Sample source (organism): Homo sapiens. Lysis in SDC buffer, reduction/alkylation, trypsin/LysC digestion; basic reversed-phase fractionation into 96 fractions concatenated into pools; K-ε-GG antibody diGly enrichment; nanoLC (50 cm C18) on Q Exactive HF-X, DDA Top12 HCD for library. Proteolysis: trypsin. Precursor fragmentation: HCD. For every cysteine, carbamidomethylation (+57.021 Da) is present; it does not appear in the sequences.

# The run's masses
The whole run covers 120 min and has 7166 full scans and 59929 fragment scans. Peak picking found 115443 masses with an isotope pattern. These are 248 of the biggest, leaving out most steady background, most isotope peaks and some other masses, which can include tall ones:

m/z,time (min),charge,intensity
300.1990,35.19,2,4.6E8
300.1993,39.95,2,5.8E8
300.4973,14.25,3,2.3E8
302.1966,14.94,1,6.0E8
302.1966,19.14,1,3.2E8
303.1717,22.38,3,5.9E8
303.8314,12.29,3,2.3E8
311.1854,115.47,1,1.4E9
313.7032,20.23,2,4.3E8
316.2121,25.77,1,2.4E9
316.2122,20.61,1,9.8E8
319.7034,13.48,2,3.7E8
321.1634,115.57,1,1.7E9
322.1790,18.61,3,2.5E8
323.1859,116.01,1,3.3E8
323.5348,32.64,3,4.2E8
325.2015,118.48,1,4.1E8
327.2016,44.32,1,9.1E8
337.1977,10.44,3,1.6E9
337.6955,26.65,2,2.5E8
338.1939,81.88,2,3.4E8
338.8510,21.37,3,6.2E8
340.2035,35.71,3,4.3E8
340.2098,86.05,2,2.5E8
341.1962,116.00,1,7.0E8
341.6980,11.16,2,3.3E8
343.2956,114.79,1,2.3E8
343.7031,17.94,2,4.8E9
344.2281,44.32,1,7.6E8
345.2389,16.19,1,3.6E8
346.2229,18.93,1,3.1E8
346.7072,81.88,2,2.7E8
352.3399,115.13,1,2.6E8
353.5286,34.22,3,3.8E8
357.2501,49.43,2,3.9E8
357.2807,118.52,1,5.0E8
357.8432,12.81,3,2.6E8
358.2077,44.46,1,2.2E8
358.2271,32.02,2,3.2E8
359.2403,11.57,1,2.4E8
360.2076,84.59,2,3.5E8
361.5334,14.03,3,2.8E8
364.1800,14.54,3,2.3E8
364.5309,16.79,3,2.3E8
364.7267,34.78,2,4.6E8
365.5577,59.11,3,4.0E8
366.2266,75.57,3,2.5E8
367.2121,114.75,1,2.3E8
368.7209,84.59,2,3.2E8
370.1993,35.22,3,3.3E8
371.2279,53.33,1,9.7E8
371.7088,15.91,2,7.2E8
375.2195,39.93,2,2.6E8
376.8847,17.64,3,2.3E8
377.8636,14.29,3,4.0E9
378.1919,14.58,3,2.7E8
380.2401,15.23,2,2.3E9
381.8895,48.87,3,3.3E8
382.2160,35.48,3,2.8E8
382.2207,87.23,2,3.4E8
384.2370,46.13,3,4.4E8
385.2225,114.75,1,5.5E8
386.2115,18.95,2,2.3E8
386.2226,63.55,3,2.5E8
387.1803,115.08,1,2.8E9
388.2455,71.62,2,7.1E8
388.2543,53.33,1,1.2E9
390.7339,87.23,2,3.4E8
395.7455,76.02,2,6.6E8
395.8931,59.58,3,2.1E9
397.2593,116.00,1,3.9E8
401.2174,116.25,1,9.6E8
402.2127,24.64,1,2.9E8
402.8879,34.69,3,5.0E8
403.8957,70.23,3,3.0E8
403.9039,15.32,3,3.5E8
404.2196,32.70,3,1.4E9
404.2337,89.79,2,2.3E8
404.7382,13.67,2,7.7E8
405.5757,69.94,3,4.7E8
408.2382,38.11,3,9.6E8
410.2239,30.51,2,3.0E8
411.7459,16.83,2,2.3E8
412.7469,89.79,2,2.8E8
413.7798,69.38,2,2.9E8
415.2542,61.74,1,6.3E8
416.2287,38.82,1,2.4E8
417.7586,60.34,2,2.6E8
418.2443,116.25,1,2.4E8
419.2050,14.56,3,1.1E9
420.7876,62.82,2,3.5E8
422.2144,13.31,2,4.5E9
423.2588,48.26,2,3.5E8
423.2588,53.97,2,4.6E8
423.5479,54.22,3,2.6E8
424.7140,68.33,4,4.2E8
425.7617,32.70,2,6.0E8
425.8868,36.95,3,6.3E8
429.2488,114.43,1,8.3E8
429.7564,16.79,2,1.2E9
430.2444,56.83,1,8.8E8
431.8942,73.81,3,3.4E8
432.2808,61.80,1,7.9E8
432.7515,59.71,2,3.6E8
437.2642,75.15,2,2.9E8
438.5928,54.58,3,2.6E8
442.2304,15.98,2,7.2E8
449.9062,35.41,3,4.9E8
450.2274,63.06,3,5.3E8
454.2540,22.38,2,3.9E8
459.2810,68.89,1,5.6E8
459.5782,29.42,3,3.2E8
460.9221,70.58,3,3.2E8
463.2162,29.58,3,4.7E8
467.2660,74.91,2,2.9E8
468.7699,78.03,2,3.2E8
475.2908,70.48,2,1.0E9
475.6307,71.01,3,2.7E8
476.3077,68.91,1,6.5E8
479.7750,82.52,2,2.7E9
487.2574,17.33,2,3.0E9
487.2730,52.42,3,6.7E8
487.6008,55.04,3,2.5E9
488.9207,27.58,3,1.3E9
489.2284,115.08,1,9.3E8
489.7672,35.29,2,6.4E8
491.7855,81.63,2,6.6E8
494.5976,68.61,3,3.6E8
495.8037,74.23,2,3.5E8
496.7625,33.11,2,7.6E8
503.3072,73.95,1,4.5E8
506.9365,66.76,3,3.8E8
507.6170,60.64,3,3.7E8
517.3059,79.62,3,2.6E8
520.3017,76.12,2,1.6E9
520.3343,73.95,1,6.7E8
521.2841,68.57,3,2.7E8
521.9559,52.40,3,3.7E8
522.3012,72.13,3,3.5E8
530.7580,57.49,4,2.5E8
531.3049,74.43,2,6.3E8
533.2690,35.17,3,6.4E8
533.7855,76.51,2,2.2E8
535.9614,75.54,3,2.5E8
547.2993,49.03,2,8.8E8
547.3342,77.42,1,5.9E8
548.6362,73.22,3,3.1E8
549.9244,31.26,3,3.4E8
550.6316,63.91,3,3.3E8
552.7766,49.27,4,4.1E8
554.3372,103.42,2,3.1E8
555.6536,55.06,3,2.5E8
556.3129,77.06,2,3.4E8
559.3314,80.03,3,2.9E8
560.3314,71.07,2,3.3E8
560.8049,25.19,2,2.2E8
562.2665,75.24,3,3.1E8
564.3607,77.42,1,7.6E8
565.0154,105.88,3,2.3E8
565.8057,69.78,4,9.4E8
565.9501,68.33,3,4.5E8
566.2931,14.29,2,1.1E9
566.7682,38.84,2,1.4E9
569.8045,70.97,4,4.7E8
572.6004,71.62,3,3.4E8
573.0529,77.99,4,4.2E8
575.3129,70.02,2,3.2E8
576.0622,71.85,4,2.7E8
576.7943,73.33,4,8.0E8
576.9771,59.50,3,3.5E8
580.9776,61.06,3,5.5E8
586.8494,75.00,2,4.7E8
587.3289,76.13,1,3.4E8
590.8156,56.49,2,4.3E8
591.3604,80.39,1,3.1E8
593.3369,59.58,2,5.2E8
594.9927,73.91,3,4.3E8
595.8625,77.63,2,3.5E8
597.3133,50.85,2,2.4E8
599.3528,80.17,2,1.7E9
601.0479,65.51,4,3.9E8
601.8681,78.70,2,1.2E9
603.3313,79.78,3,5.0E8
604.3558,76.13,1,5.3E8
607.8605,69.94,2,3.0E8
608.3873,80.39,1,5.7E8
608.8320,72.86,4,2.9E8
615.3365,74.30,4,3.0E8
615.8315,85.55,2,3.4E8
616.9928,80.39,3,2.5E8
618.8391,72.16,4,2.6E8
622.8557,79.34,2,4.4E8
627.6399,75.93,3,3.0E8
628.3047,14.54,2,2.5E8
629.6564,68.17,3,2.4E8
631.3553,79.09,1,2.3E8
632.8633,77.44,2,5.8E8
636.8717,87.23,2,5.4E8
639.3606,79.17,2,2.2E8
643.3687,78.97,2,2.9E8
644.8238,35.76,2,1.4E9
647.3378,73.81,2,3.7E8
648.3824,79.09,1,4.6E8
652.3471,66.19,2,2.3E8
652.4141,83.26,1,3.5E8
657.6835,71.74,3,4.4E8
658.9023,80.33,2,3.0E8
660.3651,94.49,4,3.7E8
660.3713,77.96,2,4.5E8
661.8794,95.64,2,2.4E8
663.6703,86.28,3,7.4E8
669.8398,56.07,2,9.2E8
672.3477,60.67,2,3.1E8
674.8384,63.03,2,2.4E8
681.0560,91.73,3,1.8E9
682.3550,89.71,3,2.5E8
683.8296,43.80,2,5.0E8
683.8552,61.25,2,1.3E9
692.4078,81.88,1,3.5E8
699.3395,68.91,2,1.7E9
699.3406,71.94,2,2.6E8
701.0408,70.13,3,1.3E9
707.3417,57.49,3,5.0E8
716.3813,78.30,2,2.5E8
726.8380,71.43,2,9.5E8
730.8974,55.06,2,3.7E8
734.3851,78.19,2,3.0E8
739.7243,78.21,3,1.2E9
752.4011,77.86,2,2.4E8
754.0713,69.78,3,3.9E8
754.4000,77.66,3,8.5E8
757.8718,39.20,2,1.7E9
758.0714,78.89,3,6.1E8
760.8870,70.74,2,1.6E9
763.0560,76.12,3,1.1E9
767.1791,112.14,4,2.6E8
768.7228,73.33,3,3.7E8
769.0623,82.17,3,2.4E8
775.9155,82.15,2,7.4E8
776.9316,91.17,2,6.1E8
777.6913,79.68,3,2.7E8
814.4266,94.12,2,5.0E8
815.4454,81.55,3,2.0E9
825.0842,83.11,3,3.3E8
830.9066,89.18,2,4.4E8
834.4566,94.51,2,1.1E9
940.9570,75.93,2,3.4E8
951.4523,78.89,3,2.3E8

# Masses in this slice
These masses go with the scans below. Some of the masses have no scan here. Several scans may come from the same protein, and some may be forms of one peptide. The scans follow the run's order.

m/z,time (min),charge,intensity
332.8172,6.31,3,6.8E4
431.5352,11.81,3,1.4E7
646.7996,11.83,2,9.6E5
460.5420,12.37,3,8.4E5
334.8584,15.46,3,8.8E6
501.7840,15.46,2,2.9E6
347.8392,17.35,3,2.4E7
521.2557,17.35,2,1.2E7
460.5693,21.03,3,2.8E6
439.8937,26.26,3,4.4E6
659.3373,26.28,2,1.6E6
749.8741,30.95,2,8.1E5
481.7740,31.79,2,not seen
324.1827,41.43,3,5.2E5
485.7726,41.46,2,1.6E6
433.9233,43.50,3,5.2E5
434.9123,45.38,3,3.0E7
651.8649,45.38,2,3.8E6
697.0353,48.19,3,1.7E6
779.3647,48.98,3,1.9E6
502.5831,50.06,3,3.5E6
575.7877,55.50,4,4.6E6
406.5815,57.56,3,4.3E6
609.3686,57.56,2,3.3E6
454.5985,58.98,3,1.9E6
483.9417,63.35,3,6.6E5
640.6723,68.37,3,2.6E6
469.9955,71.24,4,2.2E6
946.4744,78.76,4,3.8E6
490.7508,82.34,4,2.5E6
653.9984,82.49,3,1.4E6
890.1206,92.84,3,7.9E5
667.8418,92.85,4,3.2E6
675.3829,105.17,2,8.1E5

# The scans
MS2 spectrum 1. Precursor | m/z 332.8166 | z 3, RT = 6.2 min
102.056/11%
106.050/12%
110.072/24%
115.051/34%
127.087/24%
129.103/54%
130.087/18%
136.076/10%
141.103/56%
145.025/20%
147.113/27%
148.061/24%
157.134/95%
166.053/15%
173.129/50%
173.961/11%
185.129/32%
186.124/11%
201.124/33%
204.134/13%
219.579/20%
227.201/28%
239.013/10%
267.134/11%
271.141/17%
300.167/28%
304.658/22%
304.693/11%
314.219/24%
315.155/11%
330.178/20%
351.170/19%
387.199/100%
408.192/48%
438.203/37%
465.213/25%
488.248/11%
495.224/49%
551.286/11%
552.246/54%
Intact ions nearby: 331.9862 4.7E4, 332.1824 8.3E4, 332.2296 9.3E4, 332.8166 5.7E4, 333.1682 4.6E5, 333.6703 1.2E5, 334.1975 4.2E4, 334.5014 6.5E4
Assignments: {"y1": 147.113, "y3": 408.192, "y4": 495.224, "y1-H2O": 129.103, "y1-NH3": 130.087, "imm E": 102.056}
Best candidate: KEEDSNM[+15.9949]K, probability 50%
Protein: Ubl carboxyl-terminal hydrolase 18 (USP18, Q9UMW8), if the peptide is right

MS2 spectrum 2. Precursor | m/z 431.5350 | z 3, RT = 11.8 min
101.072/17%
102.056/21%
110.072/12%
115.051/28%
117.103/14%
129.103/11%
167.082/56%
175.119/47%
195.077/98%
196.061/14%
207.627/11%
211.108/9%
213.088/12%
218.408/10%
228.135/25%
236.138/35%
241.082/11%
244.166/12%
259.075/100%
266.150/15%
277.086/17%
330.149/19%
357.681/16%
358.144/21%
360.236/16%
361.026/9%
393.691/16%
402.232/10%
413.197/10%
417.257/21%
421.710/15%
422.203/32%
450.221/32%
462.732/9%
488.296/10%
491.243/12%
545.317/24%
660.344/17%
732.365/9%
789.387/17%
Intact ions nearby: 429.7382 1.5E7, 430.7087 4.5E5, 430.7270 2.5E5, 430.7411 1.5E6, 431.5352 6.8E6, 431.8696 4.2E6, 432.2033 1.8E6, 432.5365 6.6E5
Assignments: {"y1": 175.119, "y2": 417.257, "y3": 545.317, "y4": 660.344, "y5": 789.387, "b2": 277.086, "y6-H2O++": 450.221, "b2-CH4SO": 213.088, "b2-H2O": 259.075, "b3-H2O": 358.144, "a1": 102.056, "imm Q": 101.072}
Best candidate: EM[+15.9949]VQEDQK[+114.0429]R, probability 99%
Protein: ADP-ribosylation factor-binding protein GGA1 (GGA1, Q9UJY5)

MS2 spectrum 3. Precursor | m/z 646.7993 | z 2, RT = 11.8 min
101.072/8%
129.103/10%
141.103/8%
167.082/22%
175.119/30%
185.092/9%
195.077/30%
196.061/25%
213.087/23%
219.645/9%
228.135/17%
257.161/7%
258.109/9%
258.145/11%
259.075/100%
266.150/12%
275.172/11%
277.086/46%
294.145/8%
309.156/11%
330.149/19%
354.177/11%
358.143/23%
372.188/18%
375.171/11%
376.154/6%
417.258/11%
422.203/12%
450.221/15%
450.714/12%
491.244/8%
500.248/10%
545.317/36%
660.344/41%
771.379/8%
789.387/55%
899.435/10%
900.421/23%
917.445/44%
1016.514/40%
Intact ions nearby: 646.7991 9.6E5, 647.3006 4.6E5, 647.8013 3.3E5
Same neutral mass as scan 2, in a different charge state and at about the same time. The peaks in common include scan 2's b2, y1, y2, y3, y4 and y5.
Assignments: {"y1": 175.119, "y2": 417.258, "y3": 545.317, "y4": 660.344, "y5": 789.387, "y6": 917.445, "y7": 1016.514, "b2": 277.086, "b3": 376.154, "y5-H2O": 771.379, "y6-H2O": 899.435, "y6-NH3": 900.421, "y6-H2O++": 450.221, "y6-NH3++": 450.714, "y7-NH3++": 500.248, "b2-CH4SO": 213.087, "b2-H2O": 259.075, "b3-H2O": 358.143, "internal-VQ": 228.135, "internal-QE": 258.109, "internal-M[+15.9949]VQ": 375.171, "imm Q": 101.072}
Best candidate: EM[+15.9949]VQEDQK[+114.0429]R, probability 99%
Protein: ADP-ribosylation factor-binding protein GGA1 (GGA1, Q9UJY5)

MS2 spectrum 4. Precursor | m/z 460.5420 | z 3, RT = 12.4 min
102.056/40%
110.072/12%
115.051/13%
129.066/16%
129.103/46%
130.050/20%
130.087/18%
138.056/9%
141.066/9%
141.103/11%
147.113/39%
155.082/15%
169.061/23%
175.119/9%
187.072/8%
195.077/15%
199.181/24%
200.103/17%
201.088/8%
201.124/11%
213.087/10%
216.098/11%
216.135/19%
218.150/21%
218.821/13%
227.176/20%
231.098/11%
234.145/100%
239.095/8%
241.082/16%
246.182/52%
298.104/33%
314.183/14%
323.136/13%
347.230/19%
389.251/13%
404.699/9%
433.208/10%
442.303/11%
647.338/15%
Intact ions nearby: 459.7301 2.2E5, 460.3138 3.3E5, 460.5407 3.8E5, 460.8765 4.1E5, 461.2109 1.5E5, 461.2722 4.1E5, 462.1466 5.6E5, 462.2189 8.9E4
Assignments: {"y1": 147.113, "y2": 389.251, "y4": 647.338, "y6++": 433.208, "b2": 187.072, "y1-H2O": 129.103, "y1-NH3": 130.087, "b2-H2O": 169.061, "b3-H2O": 298.104, "a1": 102.056, "internal-AGA": 200.103}
Best candidate: EGEAGAAM[+15.9949]EEK[+114.0429]K, probability 90%
Protein: Testis-specific Y-encoded-like protein 4 (TSPYL4, Q9UJ04)

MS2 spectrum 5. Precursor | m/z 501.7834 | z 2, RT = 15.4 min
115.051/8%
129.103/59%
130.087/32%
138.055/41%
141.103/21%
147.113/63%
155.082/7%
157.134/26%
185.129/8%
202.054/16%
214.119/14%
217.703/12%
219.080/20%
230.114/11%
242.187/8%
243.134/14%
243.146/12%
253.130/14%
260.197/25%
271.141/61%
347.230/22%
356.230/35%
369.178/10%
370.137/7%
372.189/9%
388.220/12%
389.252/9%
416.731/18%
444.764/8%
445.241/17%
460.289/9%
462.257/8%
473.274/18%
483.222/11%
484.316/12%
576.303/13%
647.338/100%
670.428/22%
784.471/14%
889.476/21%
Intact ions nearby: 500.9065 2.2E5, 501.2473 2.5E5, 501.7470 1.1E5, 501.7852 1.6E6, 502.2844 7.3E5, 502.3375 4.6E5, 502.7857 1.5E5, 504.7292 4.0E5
Assignments: {"y1": 147.113, "y2": 260.197, "y3": 347.230, "y4": 462.257, "y5": 576.303, "y6": 647.338, "y7": 889.476, "y7++": 445.241, "b2": 356.230, "b6++": 372.189, "y1-H2O": 129.103, "y1-NH3": 130.087, "y2-H2O": 242.187}
Best candidate: LK[+114.0429]ANDSLK, probability 99%
Protein: Receptor-type tyrosine-protein phosphatase S (PTPRS, Q13332)

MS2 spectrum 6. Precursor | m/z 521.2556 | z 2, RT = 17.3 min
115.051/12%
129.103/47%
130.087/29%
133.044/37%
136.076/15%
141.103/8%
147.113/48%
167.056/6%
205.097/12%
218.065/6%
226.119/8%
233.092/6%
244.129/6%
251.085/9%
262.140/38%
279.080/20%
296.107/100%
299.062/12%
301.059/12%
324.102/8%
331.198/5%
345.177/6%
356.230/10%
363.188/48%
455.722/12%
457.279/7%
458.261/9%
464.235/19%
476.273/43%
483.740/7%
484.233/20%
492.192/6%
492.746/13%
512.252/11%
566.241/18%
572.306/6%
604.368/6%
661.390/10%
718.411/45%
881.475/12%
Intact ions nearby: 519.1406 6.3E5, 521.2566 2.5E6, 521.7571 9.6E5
Assignments: {"y1": 147.113, "y2": 262.140, "y3": 363.188, "y4": 476.273, "y5": 718.411, "y6": 881.475, "b2": 324.102, "b3": 566.241, "y1-H2O": 129.103, "y1-NH3": 130.087, "y2-H2O": 244.129, "y3-H2O": 345.177, "y4-H2O": 458.261, "a1": 133.044, "a2": 296.107, "p-H2O++": 512.252, "internal-K[+114.0429]L": 356.230, "internal-K[+114.0429]LT": 457.279, "internal-K[+114.0429]LTD": 572.306, "imm Y": 136.076}
Best candidate: CYK[+114.0429]LTDK, probability 99%
Protein: Proteasome subunit beta type-1 (PSMB1, P20618)

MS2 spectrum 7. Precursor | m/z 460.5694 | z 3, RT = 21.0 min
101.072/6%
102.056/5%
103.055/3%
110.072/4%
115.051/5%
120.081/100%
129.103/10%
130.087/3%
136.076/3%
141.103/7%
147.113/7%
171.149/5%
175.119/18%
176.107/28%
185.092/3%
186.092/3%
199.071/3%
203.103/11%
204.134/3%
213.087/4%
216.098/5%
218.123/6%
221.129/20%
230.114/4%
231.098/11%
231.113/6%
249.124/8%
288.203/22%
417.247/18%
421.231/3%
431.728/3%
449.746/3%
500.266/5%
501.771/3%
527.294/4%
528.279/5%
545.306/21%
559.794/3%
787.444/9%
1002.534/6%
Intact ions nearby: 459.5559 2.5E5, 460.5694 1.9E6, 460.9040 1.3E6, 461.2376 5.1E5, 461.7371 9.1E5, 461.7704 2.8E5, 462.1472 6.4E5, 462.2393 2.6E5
Assignments: {"y1": 175.119, "y2": 288.203, "y3": 417.247, "y4": 545.306, "y5": 787.444, "y7": 1002.534, "y7++": 501.771, "b2": 249.124, "y4-H2O": 527.294, "y4-NH3": 528.279, "y6-NH3++": 449.746, "b2-H2O": 231.113, "a2": 221.129, "internal-TE-CO": 203.103, "internal-TE-H2O": 213.087, "internal-SQ": 216.098, "internal-TE": 231.098, "imm Q": 101.072, "imm E": 102.056, "imm F": 120.081}
Best candidate: FTESQK[+114.0429]QELR, probability 99%
Protein: Period circadian protein homolog 2 (PER2, O15055)

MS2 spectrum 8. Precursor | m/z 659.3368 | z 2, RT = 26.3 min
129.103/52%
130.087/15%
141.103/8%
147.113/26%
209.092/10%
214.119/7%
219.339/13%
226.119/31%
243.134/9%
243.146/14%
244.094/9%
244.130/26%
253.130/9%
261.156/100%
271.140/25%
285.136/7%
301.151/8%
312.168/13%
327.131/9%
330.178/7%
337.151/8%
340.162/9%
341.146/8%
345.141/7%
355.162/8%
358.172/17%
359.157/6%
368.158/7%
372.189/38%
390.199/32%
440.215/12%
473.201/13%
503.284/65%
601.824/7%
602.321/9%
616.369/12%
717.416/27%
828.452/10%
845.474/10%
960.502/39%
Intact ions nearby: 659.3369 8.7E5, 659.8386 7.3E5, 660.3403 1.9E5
Assignments: {"y1": 147.113, "y2": 261.156, "y3": 390.199, "y4": 503.284, "y5": 616.369, "y6": 717.416, "y7": 845.474, "y8": 960.502, "y9++": 601.824, "b2": 358.172, "b3": 473.201, "y1-H2O": 129.103, "y1-NH3": 130.087, "y2-H2O": 243.146, "y2-NH3": 244.130, "y3-H2O": 372.189, "y7-NH3": 828.452, "b2-H2O": 340.162, "b2-NH3": 341.146, "a2": 330.178, "internal-LE": 243.134, "internal-DQ": 244.094, "internal-DQT-H2O": 327.131, "internal-DQT": 345.141, "y9++ isotope": 602.321}
Best candidate: DK[+114.0429]DQTILENK, probability 99%
Protein: Coiled-coil domain-containing protein 14 (CCDC14, Q49A88)

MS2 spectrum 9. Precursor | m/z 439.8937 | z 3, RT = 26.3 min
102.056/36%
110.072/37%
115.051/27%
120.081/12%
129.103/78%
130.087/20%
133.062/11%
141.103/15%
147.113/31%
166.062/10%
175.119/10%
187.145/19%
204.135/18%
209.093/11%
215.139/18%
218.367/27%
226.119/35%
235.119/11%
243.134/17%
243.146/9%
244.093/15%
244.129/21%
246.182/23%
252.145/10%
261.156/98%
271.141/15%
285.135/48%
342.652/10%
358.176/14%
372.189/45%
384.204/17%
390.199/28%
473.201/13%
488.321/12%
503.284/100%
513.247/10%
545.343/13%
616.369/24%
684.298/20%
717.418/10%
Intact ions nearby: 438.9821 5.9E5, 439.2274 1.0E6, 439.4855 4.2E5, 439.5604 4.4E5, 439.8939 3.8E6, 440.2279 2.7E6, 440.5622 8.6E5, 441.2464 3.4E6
The same neutral mass as scan 8, in a different charge state and at about the same time. Recurring here: that scan's b2, b3, y1, y2, y3, y4, y5 and y6.
Assignments: {"y1": 147.113, "y2": 261.156, "y3": 390.199, "y4": 503.284, "y4++": 252.145, "y5": 616.369, "y6": 717.418, "b2": 358.176, "b3": 473.201, "y1-H2O": 129.103, "y1-NH3": 130.087, "y2-H2O": 243.146, "y2-NH3": 244.129, "y3-H2O": 372.189, "b5-H2O": 684.298, "b5-H2O++": 342.652, "internal-TI-CO": 187.145, "internal-TI": 215.139, "internal-LE": 243.134, "internal-DQ": 244.093, "imm E": 102.056}
Best candidate: DK[+114.0429]DQTILENK, probability 99%
Protein: Coiled-coil domain-containing protein 14 (CCDC14, Q49A88)

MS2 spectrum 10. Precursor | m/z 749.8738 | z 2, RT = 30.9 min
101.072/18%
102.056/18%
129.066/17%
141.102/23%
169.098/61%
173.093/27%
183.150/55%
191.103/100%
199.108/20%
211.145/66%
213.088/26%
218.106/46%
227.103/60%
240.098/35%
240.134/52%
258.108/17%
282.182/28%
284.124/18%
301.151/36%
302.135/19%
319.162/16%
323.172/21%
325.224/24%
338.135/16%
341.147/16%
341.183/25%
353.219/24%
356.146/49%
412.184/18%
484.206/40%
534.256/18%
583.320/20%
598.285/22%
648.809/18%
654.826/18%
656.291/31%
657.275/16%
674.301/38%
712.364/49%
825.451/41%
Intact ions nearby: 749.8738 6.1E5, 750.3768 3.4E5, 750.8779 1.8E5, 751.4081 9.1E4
Assignments: {"y2": 191.103, "y3": 319.162, "y6": 674.301, "b2": 211.145, "b3": 282.182, "b4": 353.219, "b7": 825.451, "b11++": 654.826, "y2-H2O": 173.093, "y3-H2O": 301.151, "y3-NH3": 302.135, "y6-H2O": 656.291, "y6-NH3": 657.275, "a2": 183.150, "a4": 325.224, "internal-PA-CO": 141.102, "internal-PA": 169.098, "internal-EP-CO": 199.108, "internal-EP": 227.103, "internal-EQ-H2O": 240.098, "internal-PAA": 240.134, "internal-EQ": 258.108, "internal-EPE-H2O": 338.135, "internal-PAAT": 341.183, "internal-EPE": 356.146, "internal-PEEQ": 484.206, "internal-PAATK[+114.0429]": 583.320, "internal-K[+114.0429]EPE": 598.285, "internal-PAATK[+114.0429]E": 712.364, "imm Q": 101.072, "imm E": 102.056}
Best candidate: IPAATK[+114.0429]EPEEQTA, probability 99%
Protein: Coiled-coil domain-containing protein 14 (CCDC14, Q49A88)

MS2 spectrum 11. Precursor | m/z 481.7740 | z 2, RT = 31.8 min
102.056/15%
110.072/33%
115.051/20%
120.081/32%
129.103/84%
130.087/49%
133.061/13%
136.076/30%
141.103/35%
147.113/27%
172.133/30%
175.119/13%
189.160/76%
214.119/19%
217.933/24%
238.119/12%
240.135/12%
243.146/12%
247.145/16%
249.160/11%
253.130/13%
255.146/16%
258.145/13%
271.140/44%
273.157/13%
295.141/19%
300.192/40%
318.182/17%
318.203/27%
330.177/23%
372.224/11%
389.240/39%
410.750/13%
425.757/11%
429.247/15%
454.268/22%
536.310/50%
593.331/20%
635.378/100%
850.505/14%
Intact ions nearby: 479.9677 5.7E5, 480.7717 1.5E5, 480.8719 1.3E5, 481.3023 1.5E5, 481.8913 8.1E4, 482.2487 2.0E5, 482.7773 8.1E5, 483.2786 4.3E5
Assignments: no assignments
Best candidate: none found

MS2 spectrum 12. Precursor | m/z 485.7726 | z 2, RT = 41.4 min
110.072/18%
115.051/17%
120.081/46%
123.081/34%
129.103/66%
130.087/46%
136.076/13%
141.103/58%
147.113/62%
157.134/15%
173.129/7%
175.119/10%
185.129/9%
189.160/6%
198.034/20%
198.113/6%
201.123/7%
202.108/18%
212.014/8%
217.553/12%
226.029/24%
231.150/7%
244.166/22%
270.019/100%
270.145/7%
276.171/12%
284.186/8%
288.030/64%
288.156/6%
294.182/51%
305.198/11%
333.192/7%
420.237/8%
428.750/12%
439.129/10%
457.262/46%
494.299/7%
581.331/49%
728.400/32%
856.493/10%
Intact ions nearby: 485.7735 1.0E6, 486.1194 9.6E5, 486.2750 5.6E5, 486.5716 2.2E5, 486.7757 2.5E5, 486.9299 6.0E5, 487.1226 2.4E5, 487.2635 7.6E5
Assignments: {"y1": 147.113, "y2": 294.182, "y4": 494.299, "y5": 581.331, "y6": 728.400, "y1-H2O": 129.103, "y1-NH3": 130.087, "y2-H2O": 276.171, "internal-SSI-H2O": 270.145, "internal-SSI": 288.156, "imm F": 120.081}
Best candidate: K[+114.0429]FSSIFK, probability 99%
Protein: Coiled-coil domain-containing protein 14 (CCDC14, Q49A88)

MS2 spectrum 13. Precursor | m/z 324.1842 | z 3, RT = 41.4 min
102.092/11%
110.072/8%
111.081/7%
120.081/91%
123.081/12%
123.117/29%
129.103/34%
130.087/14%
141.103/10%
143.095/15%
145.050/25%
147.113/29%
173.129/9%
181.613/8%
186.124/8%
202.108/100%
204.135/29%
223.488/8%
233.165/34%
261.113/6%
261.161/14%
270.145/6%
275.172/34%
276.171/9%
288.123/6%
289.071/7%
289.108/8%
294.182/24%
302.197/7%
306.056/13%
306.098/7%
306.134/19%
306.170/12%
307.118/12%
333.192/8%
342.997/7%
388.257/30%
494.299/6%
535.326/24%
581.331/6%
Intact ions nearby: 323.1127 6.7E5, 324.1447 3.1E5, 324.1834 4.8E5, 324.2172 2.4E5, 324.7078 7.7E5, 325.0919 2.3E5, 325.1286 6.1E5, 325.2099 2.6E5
Same neutral mass as scan 12, in a different charge state and at about the same time. The peaks in common include that scan's y1, y2, y4 and y5.
Assignments: {"y1": 147.113, "y2": 294.182, "y3++": 204.135, "y4": 494.299, "y5": 581.331, "y1-H2O": 129.103, "y1-NH3": 130.087, "y2-H2O": 276.171, "imm F": 120.081}
Best candidate: K[+114.0429]FSSIFK, probability 99%
Protein: Coiled-coil domain-containing protein 14 (CCDC14, Q49A88)

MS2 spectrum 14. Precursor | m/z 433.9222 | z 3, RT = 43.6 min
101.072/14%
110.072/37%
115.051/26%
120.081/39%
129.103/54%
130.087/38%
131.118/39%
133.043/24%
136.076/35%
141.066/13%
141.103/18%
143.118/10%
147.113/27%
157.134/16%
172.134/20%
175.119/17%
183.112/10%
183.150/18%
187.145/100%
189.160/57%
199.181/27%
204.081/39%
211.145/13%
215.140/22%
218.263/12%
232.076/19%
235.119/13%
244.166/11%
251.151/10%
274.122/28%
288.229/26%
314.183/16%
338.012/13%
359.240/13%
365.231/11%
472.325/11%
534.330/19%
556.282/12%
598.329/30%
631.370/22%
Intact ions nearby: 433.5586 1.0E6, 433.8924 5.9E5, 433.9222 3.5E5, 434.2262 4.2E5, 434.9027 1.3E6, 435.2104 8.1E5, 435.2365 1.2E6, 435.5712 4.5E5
Assignments: no assignments
Best candidate: not identified

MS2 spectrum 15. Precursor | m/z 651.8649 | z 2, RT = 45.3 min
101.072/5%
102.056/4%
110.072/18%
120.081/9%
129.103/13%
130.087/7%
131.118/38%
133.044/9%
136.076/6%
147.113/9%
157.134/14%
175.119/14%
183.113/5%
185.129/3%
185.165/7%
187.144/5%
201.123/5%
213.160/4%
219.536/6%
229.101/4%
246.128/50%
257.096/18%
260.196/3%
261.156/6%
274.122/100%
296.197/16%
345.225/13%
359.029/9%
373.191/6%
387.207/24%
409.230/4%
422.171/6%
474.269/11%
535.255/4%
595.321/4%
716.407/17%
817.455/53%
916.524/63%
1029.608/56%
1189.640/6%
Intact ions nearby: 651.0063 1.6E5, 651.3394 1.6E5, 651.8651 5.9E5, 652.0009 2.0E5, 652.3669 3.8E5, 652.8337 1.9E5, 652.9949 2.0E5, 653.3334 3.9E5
Assignments: {"y1": 175.119, "y3": 345.225, "y4": 474.269, "y5": 716.407, "y6": 817.455, "y6++": 409.230, "y7": 916.524, "y8": 1029.608, "y9": 1189.640, "y9++": 595.321, "b2": 274.122, "b3": 387.207, "a2": 246.128, "internal-VT-H2O": 183.113, "internal-IV-CO": 185.165, "internal-VT": 201.123, "internal-IV": 213.160, "internal-CIV": 373.191, "imm E": 102.056, "imm C(cam)": 133.044}
Best candidate: ICIVTK[+114.0429]EGIR, probability 99%
Protein: Proteasome subunit beta type-1 (PSMB1, P20618)

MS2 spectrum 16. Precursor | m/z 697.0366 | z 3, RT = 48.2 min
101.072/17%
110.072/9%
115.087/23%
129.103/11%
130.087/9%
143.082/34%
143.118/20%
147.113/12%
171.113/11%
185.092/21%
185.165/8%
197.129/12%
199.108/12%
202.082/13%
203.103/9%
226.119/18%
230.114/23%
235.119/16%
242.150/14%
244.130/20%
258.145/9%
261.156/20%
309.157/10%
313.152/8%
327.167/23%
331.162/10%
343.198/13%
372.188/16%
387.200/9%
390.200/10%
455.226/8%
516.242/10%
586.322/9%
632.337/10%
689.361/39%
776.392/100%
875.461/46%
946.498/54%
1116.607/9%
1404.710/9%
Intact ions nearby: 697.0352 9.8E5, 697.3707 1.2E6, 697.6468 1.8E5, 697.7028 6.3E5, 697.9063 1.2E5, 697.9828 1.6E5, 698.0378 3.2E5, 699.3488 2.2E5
Assignments: {"y1": 147.113, "y2": 261.156, "y3": 390.200, "y4": 632.337, "y5": 689.361, "y6": 776.392, "y7": 875.461, "y8": 946.498, "y10": 1116.607, "y13": 1404.710, "b2": 143.082, "b3": 244.130, "b6": 586.322, "y1-H2O": 129.103, "y1-NH3": 130.087, "y3-H2O": 372.188, "b3-H2O": 226.119, "b4-H2O": 327.167, "b5-H2O": 455.226, "a2": 115.087, "internal-GL-CO": 143.118, "internal-GL": 171.113, "internal-TT-H2O": 185.092, "internal-SN": 202.082, "internal-TT": 203.103, "internal-TQ": 230.114, "internal-QL": 242.150, "internal-SGL": 258.145, "internal-TTQ-H2O": 313.152, "internal-TTQ": 331.162, "internal-TQL": 343.198, "internal-SGK[+114.0429]": 387.200, "internal-SGK[+114.0429]E": 516.242, "imm Q": 101.072}
Best candidate: AATTQLVSNSGLAVSGK[+114.0429]ENK, probability 99%
Protein: Coiled-coil domain-containing protein 14 (CCDC14, Q49A88)

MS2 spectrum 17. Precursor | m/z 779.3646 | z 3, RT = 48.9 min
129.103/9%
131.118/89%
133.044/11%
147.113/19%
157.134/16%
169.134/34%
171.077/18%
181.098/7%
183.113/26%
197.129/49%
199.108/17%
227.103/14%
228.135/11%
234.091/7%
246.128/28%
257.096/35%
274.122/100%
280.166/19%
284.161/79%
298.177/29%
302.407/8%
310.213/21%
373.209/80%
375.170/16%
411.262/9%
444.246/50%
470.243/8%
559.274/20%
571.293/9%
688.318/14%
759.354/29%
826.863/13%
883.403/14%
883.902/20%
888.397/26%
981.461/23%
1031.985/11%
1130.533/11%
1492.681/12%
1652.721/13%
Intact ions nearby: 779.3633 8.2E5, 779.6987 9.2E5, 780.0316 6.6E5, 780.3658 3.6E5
Assignments: {"y1": 147.113, "y3": 373.209, "y4": 444.246, "y5": 559.274, "y6": 688.318, "y7": 759.354, "y8": 888.397, "y9": 1130.533, "y13": 1492.681, "y14": 1652.721, "y14++": 826.863, "y15++": 883.403, "y17++": 981.461, "y18++": 1031.985, "b2": 274.122, "b3": 375.170, "b5": 571.293, "y1-H2O": 129.103, "a2": 246.128, "internal-PV-CO": 169.134, "internal-TP-H2O": 181.098, "internal-PV": 197.129, "internal-TP": 199.108, "internal-PE": 227.103, "internal-TPV-H2O": 280.166, "internal-TPV": 298.177, "internal-PVI": 310.213, "internal-TPVI": 411.262, "internal-PVIC": 470.243, "imm C(cam)": 133.044, "y15++ isotope": 883.902}
Best candidate: LCTPVICSSSTK[+114.0429]EAEDAPEK, probability 99%
Protein: Coiled-coil domain-containing protein 14 (CCDC14, Q49A88)

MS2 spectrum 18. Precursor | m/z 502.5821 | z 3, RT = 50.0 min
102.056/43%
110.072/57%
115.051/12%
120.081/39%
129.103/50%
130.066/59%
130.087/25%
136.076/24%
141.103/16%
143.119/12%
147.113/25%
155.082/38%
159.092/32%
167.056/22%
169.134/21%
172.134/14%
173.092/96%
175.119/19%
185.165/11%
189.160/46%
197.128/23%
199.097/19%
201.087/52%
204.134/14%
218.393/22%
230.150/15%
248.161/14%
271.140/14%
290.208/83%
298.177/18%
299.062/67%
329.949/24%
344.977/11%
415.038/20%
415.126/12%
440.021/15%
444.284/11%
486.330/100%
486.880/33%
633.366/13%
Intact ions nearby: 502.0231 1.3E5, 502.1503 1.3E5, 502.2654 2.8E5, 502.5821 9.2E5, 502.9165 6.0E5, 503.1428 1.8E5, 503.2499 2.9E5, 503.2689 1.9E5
Assignments: no assignments
Best candidate: unassigned

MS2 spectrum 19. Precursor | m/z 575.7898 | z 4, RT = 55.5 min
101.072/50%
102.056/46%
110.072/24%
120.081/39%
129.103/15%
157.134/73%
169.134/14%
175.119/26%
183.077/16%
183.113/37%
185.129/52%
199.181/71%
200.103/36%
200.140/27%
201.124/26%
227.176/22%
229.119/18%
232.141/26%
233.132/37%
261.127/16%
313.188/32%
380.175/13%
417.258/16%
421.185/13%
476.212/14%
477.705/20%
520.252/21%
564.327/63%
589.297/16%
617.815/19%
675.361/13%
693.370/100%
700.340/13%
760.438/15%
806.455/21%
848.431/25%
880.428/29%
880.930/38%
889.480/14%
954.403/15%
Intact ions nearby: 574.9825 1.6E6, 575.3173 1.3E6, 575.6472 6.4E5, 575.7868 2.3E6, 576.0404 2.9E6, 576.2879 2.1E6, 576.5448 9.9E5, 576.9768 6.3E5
Assignments: {"y1": 175.119, "y2": 417.258, "y3": 564.327, "y4": 693.370, "y5": 806.455, "y14++": 880.428, "b2": 185.129, "b3": 313.188, "y4-H2O": 675.361, "y14-CH4SO++": 848.431, "a2": 157.134, "internal-VT-H2O": 183.113, "internal-AQ": 200.103, "internal-VT": 201.124, "internal-VE": 229.119, "internal-PGEH": 421.185, "internal-PGEHV": 520.252, "imm Q": 101.072, "imm E": 102.056, "imm H": 110.072, "imm F": 120.081, "y14++ isotope": 880.930}
Best candidate: LAQVEPGEHVTGM[+15.9949]ELEFK[+114.0429]R, probability 90%
Protein: Receptor-type tyrosine-protein phosphatase S (PTPRS, Q13332)

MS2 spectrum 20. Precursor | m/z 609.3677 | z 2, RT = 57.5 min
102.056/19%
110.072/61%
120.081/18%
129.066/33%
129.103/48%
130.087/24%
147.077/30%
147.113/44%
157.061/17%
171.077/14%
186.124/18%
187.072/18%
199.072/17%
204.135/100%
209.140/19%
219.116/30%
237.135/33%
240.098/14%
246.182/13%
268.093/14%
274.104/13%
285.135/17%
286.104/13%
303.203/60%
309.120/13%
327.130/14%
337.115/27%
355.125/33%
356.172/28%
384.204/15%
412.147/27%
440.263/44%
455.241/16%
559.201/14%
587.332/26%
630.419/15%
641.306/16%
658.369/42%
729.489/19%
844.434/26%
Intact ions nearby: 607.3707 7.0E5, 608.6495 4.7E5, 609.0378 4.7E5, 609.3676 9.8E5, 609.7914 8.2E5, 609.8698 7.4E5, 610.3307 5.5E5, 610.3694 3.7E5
Assignments: {"y1": 147.113, "y2": 246.182, "y6": 630.419, "y7": 729.489, "y1-H2O": 129.103, "y1-NH3": 130.087, "a2": 219.116}
Best candidate: M[+15.9949]VK[+114.0429]VASLLVK, probability 90%
Protein: Hypoxanthine-guanine phosphoribosyltransferase (HPRT1, P00492)

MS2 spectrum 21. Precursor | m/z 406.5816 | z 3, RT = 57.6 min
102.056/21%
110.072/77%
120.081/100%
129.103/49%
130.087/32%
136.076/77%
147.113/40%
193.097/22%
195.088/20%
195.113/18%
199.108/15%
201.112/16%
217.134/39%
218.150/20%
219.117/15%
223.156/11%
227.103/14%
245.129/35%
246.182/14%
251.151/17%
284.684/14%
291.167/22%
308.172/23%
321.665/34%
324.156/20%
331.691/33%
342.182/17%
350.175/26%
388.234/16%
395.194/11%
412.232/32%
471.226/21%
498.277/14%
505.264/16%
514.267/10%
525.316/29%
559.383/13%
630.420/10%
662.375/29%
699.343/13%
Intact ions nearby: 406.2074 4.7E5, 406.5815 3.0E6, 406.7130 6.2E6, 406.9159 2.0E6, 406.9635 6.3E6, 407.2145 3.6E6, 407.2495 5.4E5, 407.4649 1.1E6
Same neutral mass as scan 20, at another charge and at about the same time. Recurring here: that scan's y1, y2 and y6.
Assignments: {"y1": 147.113, "y2": 246.182, "y5": 559.383, "y6": 630.420, "b3++": 245.129, "y1-H2O": 129.103, "y1-NH3": 130.087, "a2": 219.117}
Best candidate: M[+15.9949]VK[+114.0429]VASLLVK, probability 99%
Protein: Hypoxanthine-guanine phosphoribosyltransferase (HPRT1, P00492)
Probable co-eluting peptide: FPPEASGYLHIGHAK/4 at m/z 406.71, with y2 218.150, b3 342.182, y4 412.232, b4 471.226, y5 525.316, y6 662.375

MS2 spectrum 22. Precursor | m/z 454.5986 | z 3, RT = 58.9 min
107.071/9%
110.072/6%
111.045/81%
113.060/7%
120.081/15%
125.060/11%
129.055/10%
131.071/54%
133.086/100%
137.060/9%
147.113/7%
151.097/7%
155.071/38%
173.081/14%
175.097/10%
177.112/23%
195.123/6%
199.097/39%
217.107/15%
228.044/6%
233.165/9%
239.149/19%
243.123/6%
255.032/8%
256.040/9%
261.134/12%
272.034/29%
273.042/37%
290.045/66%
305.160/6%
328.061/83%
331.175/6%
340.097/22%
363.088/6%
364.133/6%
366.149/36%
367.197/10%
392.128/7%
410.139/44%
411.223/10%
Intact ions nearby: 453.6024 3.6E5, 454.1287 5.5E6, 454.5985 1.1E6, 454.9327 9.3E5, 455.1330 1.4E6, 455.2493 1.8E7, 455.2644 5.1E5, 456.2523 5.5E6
Assignments: no assignments
Best candidate: unassigned

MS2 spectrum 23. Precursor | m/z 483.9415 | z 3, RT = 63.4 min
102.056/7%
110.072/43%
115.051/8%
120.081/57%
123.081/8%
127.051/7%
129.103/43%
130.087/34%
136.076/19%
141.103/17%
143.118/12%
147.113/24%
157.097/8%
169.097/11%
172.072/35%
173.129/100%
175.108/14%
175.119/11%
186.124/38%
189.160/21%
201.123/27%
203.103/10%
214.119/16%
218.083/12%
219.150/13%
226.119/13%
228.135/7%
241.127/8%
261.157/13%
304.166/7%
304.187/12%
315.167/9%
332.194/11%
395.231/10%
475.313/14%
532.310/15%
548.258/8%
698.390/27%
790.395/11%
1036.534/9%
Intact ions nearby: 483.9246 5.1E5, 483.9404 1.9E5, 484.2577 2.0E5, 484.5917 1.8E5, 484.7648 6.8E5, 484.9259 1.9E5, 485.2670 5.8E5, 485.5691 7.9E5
Assignments: {"y1": 147.113, "y2": 261.157, "y3": 332.194, "y5": 532.310, "b2": 203.103, "y1-H2O": 129.103, "y1-NH3": 130.087, "y3-NH3": 315.167, "a2": 175.108, "imm F": 120.081}
Best candidate: TTVNK[+114.0429]FLSLANK, probability 90%
Protein: U3 small nucleolar RNA-associated protein NOL7 (NOL7, Q9UMY1)

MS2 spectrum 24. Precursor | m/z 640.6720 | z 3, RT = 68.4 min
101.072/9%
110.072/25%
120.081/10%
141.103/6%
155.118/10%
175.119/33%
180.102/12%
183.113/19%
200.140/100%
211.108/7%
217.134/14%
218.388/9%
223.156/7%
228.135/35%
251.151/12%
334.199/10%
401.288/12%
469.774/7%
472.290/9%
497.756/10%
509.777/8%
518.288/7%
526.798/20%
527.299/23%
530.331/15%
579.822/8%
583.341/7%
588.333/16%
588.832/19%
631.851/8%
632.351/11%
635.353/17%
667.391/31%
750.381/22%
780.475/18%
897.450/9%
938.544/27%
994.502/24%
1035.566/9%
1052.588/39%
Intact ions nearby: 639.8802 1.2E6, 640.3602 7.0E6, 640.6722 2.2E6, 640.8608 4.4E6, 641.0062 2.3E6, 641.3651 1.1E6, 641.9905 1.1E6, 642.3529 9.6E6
Assignments: {"y1": 175.119, "y4": 472.290, "y5": 635.353, "y6": 750.381, "y7": 897.450, "y8": 994.502, "y8++": 497.756, "y4-NH3++": 228.135, "imm Q": 101.072, "imm F": 120.081}
Best candidate: K[+114.0429]ILQSGGQPFDYSPIR, probability 90%
Protein: Period circadian protein homolog 2 (PER2, O15055)
Probable co-eluting peptide: NLNGTLHELLR/2 at m/z 640.36, with y3 401.288, y4 530.331, y5 667.391, y6 780.475, y8 938.544, y9 1052.588

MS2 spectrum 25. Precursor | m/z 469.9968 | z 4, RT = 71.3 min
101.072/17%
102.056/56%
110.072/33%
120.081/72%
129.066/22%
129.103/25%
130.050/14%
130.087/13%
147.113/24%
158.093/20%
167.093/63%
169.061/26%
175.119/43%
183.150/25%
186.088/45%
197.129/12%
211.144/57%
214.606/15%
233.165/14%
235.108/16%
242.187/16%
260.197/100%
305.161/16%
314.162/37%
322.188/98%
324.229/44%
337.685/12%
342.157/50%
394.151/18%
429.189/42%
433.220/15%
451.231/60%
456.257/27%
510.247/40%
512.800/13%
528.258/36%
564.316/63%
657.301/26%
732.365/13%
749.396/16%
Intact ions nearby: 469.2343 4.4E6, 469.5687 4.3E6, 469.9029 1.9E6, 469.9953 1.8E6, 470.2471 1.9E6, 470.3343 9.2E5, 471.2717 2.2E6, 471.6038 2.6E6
Assignments: {"y1": 147.113, "y7++": 456.257, "y8++": 512.800, "y1-H2O": 129.103, "y1-NH3": 130.087, "imm Q": 101.072, "imm E": 102.056, "imm H": 110.072, "imm F": 120.081}
Best candidate: SGEGFIDFIGQVHK[+114.0429]TK, probability 60%
Protein: Receptor-type tyrosine-protein phosphatase S (PTPRS, Q13332) (or a close relative), if the peptide is right

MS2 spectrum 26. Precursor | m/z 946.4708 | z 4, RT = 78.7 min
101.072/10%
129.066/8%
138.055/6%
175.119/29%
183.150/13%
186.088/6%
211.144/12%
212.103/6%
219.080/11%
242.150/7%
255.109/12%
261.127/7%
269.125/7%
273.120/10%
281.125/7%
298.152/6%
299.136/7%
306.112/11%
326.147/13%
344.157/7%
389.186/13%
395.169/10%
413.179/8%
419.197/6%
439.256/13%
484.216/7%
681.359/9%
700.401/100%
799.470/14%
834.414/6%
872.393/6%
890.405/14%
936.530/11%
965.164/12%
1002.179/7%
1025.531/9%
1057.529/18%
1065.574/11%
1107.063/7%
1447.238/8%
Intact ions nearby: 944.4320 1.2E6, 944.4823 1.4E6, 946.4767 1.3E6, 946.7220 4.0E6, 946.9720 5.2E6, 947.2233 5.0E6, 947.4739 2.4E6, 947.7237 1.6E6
Assignments: {"y1": 175.119, "y6": 700.401, "y7": 799.470, "y8": 936.530, "y9": 1065.574, "y14++": 834.414, "y17++": 1057.529, "y18++": 1107.063, "y24++": 1447.238, "y24+++": 965.164, "b2": 129.066, "b3": 186.088, "b4": 273.120, "b5": 344.157, "b10": 890.405, "y17-CH4SO++": 1025.531, "b4-H2O": 255.109, "b5-H2O": 326.147, "b6-H2O": 413.179, "b7-H2O": 484.216, "b10-H2O": 872.393, "a2": 101.072, "internal-PL-CO": 183.150, "internal-PL": 211.144, "internal-AM[+15.9949]": 219.080, "internal-LQ": 242.150, "internal-M[+15.9949]L": 261.127, "internal-SAM[+15.9949]": 306.112, "internal-M[+15.9949]LQ": 389.186, "internal-SAM[+15.9949]L": 419.197, "internal-PLLD": 439.256, "internal-PLLDNQ": 681.359}
Best candidate: AGGSASAM[+15.9949]LQPLLDNQVGFK[+114.0429]NM[+15.9949]QNVEHVPLSLDR, probability 90%
Protein: Proteasome subunit beta type-1 (PSMB1, P20618)

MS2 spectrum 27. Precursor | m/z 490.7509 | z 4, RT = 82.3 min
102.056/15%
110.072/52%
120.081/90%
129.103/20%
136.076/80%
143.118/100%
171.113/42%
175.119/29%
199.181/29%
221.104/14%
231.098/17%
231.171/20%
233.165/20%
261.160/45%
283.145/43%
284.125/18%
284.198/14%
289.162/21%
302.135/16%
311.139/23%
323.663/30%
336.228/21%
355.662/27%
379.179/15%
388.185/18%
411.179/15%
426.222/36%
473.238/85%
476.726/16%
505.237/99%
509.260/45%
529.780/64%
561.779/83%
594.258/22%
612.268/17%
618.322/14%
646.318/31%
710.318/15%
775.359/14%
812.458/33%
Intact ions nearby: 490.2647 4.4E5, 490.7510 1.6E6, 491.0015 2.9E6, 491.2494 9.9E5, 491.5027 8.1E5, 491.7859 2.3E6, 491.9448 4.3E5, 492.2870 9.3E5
Assignments: {"y1": 175.119, "y2": 289.162, "y3": 426.222, "y5": 710.318, "y5++": 355.662, "y7++": 476.726, "y8++": 505.237, "y9++": 561.779, "y10++": 618.322, "b2": 311.139, "b5": 612.268, "y4-CH4SO": 509.260, "y5-CH4SO": 646.318, "y5-CH4SO++": 323.663, "y6-CH4SO": 775.359, "y6-H2O++": 411.179, "y8-CH4SO++": 473.238, "y9-CH4SO++": 529.780, "b5-H2O": 594.258, "a2": 283.145, "internal-LG-CO": 143.118, "internal-LG": 171.113, "internal-TE": 231.098, "internal-ATE-H2O": 284.125, "internal-ILG": 284.198, "internal-ATE": 302.135, "imm E": 102.056, "imm H": 110.072, "imm F": 120.081, "imm Y": 136.076}
Best candidate: FYATEIILGLEHM[+15.9949]HNR, probability 99%
Protein: G protein-coupled receptor kinase 3 (GRK3, P35626)

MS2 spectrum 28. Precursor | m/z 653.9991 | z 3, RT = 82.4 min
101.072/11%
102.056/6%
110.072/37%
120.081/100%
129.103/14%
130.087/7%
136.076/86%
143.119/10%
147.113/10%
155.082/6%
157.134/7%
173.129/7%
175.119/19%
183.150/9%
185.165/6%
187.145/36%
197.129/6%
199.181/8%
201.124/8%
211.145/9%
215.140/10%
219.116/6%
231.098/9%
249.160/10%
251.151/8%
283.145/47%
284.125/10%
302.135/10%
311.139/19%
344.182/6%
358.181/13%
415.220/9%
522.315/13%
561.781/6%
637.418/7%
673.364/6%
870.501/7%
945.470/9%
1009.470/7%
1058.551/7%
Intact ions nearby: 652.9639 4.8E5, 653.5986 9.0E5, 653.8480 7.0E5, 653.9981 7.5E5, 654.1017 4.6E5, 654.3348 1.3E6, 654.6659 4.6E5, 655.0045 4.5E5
Same neutral mass as scan 27, in a different charge state and at about the same time. Shared peaks include scan 27's b2, y1 and y9++.
Assignments: {"y1": 175.119, "y8": 1009.470, "y9++": 561.781, "b2": 311.139, "y8-CH4SO": 945.470, "y9-CH4SO": 1058.551, "a2": 283.145, "internal-TE": 231.098, "internal-ATE-H2O": 284.125, "internal-ATE": 302.135, "internal-TEI": 344.182, "internal-ATEI": 415.220, "imm E": 102.056, "imm H": 110.072, "imm F": 120.081, "imm Y": 136.076}
Best candidate: FYATEIILGLEHM[+15.9949]HNR, probability 65%
Protein: G protein-coupled receptor kinase 3 (GRK3, P35626), if the peptide is right

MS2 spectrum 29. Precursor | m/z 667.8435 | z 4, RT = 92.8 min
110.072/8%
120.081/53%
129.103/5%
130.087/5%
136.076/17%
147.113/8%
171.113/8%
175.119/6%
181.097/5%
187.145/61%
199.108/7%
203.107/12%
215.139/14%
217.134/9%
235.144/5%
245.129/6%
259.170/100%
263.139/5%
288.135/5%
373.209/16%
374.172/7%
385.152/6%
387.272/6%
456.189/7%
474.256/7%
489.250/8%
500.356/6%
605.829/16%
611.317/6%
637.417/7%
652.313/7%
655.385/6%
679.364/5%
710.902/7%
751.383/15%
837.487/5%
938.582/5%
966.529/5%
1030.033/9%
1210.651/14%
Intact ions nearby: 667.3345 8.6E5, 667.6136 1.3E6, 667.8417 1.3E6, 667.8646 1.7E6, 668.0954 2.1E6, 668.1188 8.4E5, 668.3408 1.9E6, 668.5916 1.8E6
Assignments: {"y1": 147.113, "y3": 373.209, "y4": 474.256, "y5": 611.317, "y7": 837.487, "y8": 966.529, "y10": 1210.651, "y10++": 605.829, "y11++": 679.364, "b3": 489.250, "b3++": 245.129, "b4": 652.313, "b5": 751.383, "y1-H2O": 129.103, "y1-NH3": 130.087, "internal-PFE": 374.172, "imm H": 110.072, "imm F": 120.081, "imm Y": 136.076}
Best candidate: M[+15.9949]K[+114.0429]VYVPTGFSAFPFELLHTPEK, probability 99%
Protein: Epoxide hydrolase 1 (EPHX1, P07099)

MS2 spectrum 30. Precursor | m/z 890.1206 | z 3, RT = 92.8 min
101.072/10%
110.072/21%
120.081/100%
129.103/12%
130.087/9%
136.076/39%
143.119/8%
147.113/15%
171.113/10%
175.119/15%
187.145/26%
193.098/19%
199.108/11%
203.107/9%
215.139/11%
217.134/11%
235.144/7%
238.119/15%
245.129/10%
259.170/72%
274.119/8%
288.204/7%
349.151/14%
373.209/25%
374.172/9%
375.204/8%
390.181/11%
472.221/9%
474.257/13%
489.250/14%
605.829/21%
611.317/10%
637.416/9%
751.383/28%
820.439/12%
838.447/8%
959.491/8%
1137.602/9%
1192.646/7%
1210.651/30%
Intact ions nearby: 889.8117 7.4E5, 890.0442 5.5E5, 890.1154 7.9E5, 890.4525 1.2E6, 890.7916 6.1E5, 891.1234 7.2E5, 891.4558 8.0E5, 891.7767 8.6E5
The same neutral mass as scan 29, at another charge and at about the same time. The peaks in common include that scan's b3++, b5, y1, y3, y4, y5, y10 and y10++.
Assignments: {"y1": 147.113, "y3": 373.209, "y4": 474.257, "y5": 611.317, "y10": 1210.651, "y10++": 605.829, "y17++": 959.491, "b2": 390.181, "b3": 489.250, "b3++": 245.129, "b5": 751.383, "y1-H2O": 129.103, "y1-NH3": 130.087, "y10-H2O": 1192.646, "b3-NH3": 472.221, "internal-PT-CO": 171.113, "internal-PT": 199.108, "internal-PFE": 374.172, "imm H": 110.072, "imm F": 120.081, "imm Y": 136.076}
Best candidate: M[+15.9949]K[+114.0429]VYVPTGFSAFPFELLHTPEK, probability 90%
Protein: Epoxide hydrolase 1 (EPHX1, P07099)

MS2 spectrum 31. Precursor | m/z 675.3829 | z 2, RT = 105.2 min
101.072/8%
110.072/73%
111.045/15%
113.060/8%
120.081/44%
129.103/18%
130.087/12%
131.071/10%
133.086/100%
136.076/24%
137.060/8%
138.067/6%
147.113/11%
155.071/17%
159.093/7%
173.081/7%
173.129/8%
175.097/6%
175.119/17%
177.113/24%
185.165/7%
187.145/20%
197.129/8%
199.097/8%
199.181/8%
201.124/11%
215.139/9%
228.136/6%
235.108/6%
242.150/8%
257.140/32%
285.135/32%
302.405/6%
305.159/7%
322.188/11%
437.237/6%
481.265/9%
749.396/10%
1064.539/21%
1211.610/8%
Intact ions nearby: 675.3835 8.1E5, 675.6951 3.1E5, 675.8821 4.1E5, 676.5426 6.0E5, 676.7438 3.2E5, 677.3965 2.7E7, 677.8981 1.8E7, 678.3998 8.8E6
Assignments: no assignments
Best candidate: not identified

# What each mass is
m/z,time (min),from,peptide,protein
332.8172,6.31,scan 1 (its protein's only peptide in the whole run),KEEDSNM[+15.9949]K (uncertain),"USP18, if the peptide is right (rests on one peptide)"
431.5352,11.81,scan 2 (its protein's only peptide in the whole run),EM[+15.9949]VQEDQK[+114.0429]R,GGA1 (rests on one peptide)
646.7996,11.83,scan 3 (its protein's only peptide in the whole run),EM[+15.9949]VQEDQK[+114.0429]R,GGA1 (rests on one peptide)
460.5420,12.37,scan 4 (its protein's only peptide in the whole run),EGEAGAAM[+15.9949]EEK[+114.0429]K,TSPYL4 (rests on one peptide)
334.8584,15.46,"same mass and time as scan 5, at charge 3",LK[+114.0429]ANDSLK,PTPRS
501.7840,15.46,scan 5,LK[+114.0429]ANDSLK,PTPRS
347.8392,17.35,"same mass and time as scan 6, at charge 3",CYK[+114.0429]LTDK,PSMB1
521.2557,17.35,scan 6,CYK[+114.0429]LTDK,PSMB1
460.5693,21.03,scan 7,FTESQK[+114.0429]QELR,PER2
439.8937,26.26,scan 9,DK[+114.0429]DQTILENK,CCDC14
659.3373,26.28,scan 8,DK[+114.0429]DQTILENK,CCDC14
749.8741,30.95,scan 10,IPAATK[+114.0429]EPEEQTA,CCDC14
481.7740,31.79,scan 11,unknown,-
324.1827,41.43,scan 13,K[+114.0429]FSSIFK,CCDC14
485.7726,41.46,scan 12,K[+114.0429]FSSIFK,CCDC14
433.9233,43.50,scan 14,unknown,-
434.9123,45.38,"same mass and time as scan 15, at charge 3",ICIVTK[+114.0429]EGIR,PSMB1
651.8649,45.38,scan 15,ICIVTK[+114.0429]EGIR,PSMB1
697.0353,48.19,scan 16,AATTQLVSNSGLAVSGK[+114.0429]ENK,CCDC14
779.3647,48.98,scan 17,LCTPVICSSSTK[+114.0429]EAEDAPEK,CCDC14
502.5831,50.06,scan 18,unknown,-
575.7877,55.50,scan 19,LAQVEPGEHVTGM[+15.9949]ELEFK[+114.0429]R,PTPRS
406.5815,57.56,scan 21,M[+15.9949]VK[+114.0429]VASLLVK,HPRT1
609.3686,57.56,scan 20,M[+15.9949]VK[+114.0429]VASLLVK,HPRT1
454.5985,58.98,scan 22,unknown,-
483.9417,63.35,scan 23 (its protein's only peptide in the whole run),TTVNK[+114.0429]FLSLANK,NOL7 (rests on one peptide)
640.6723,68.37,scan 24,K[+114.0429]ILQSGGQPFDYSPIR,PER2
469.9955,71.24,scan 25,SGEGFIDFIGQVHK[+114.0429]TK (uncertain),"PTPRS (or a close relative), if the peptide is right"
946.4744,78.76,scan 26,AGGSASAM[+15.9949]LQPLLDNQVGFK[+114.0429]NM[+15.9949]QNVEHVPLSLDR,PSMB1
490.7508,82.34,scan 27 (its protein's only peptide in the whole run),FYATEIILGLEHM[+15.9949]HNR,GRK3 (rests on one peptide)
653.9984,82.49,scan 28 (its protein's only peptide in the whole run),FYATEIILGLEHM[+15.9949]HNR (uncertain),"GRK3, if the peptide is right (rests on one peptide)"
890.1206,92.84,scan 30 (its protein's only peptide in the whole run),M[+15.9949]K[+114.0429]VYVPTGFSAFPFELLHTPEK,EPHX1 (rests on one peptide)
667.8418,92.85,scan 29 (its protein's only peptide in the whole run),M[+15.9949]K[+114.0429]VYVPTGFSAFPFELLHTPEK,EPHX1 (rests on one peptide)
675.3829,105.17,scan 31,unknown,-

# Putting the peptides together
- Scans 5 and 19: 2 peptides of Receptor-type tyrosine-protein phosphatase S (PTPRS, Q13332). These scans cover residues 1385-1392 and 1668-1686 of its 1948 residues. Scan 25 may belong here too.
- Scans 6, 15 and 26: 3 peptides of Proteasome subunit beta type-1 (PSMB1, P20618). These scans cover residues 71-77, 165-198 and 223-232 of its 241 residues.
- Scans 7 and 24: 2 peptides of Period circadian protein homolog 2 (PER2, O15055). These scans cover residues 384-399 and 1179-1188 of its 1255 residues.
- Scans 8, 9, 10, 12, 13, 16 and 17: 5 peptides of Coiled-coil domain-containing protein 14 (CCDC14, Q49A88). These scans cover residues 568-584, 805-844 and 867-879 of its 953 residues.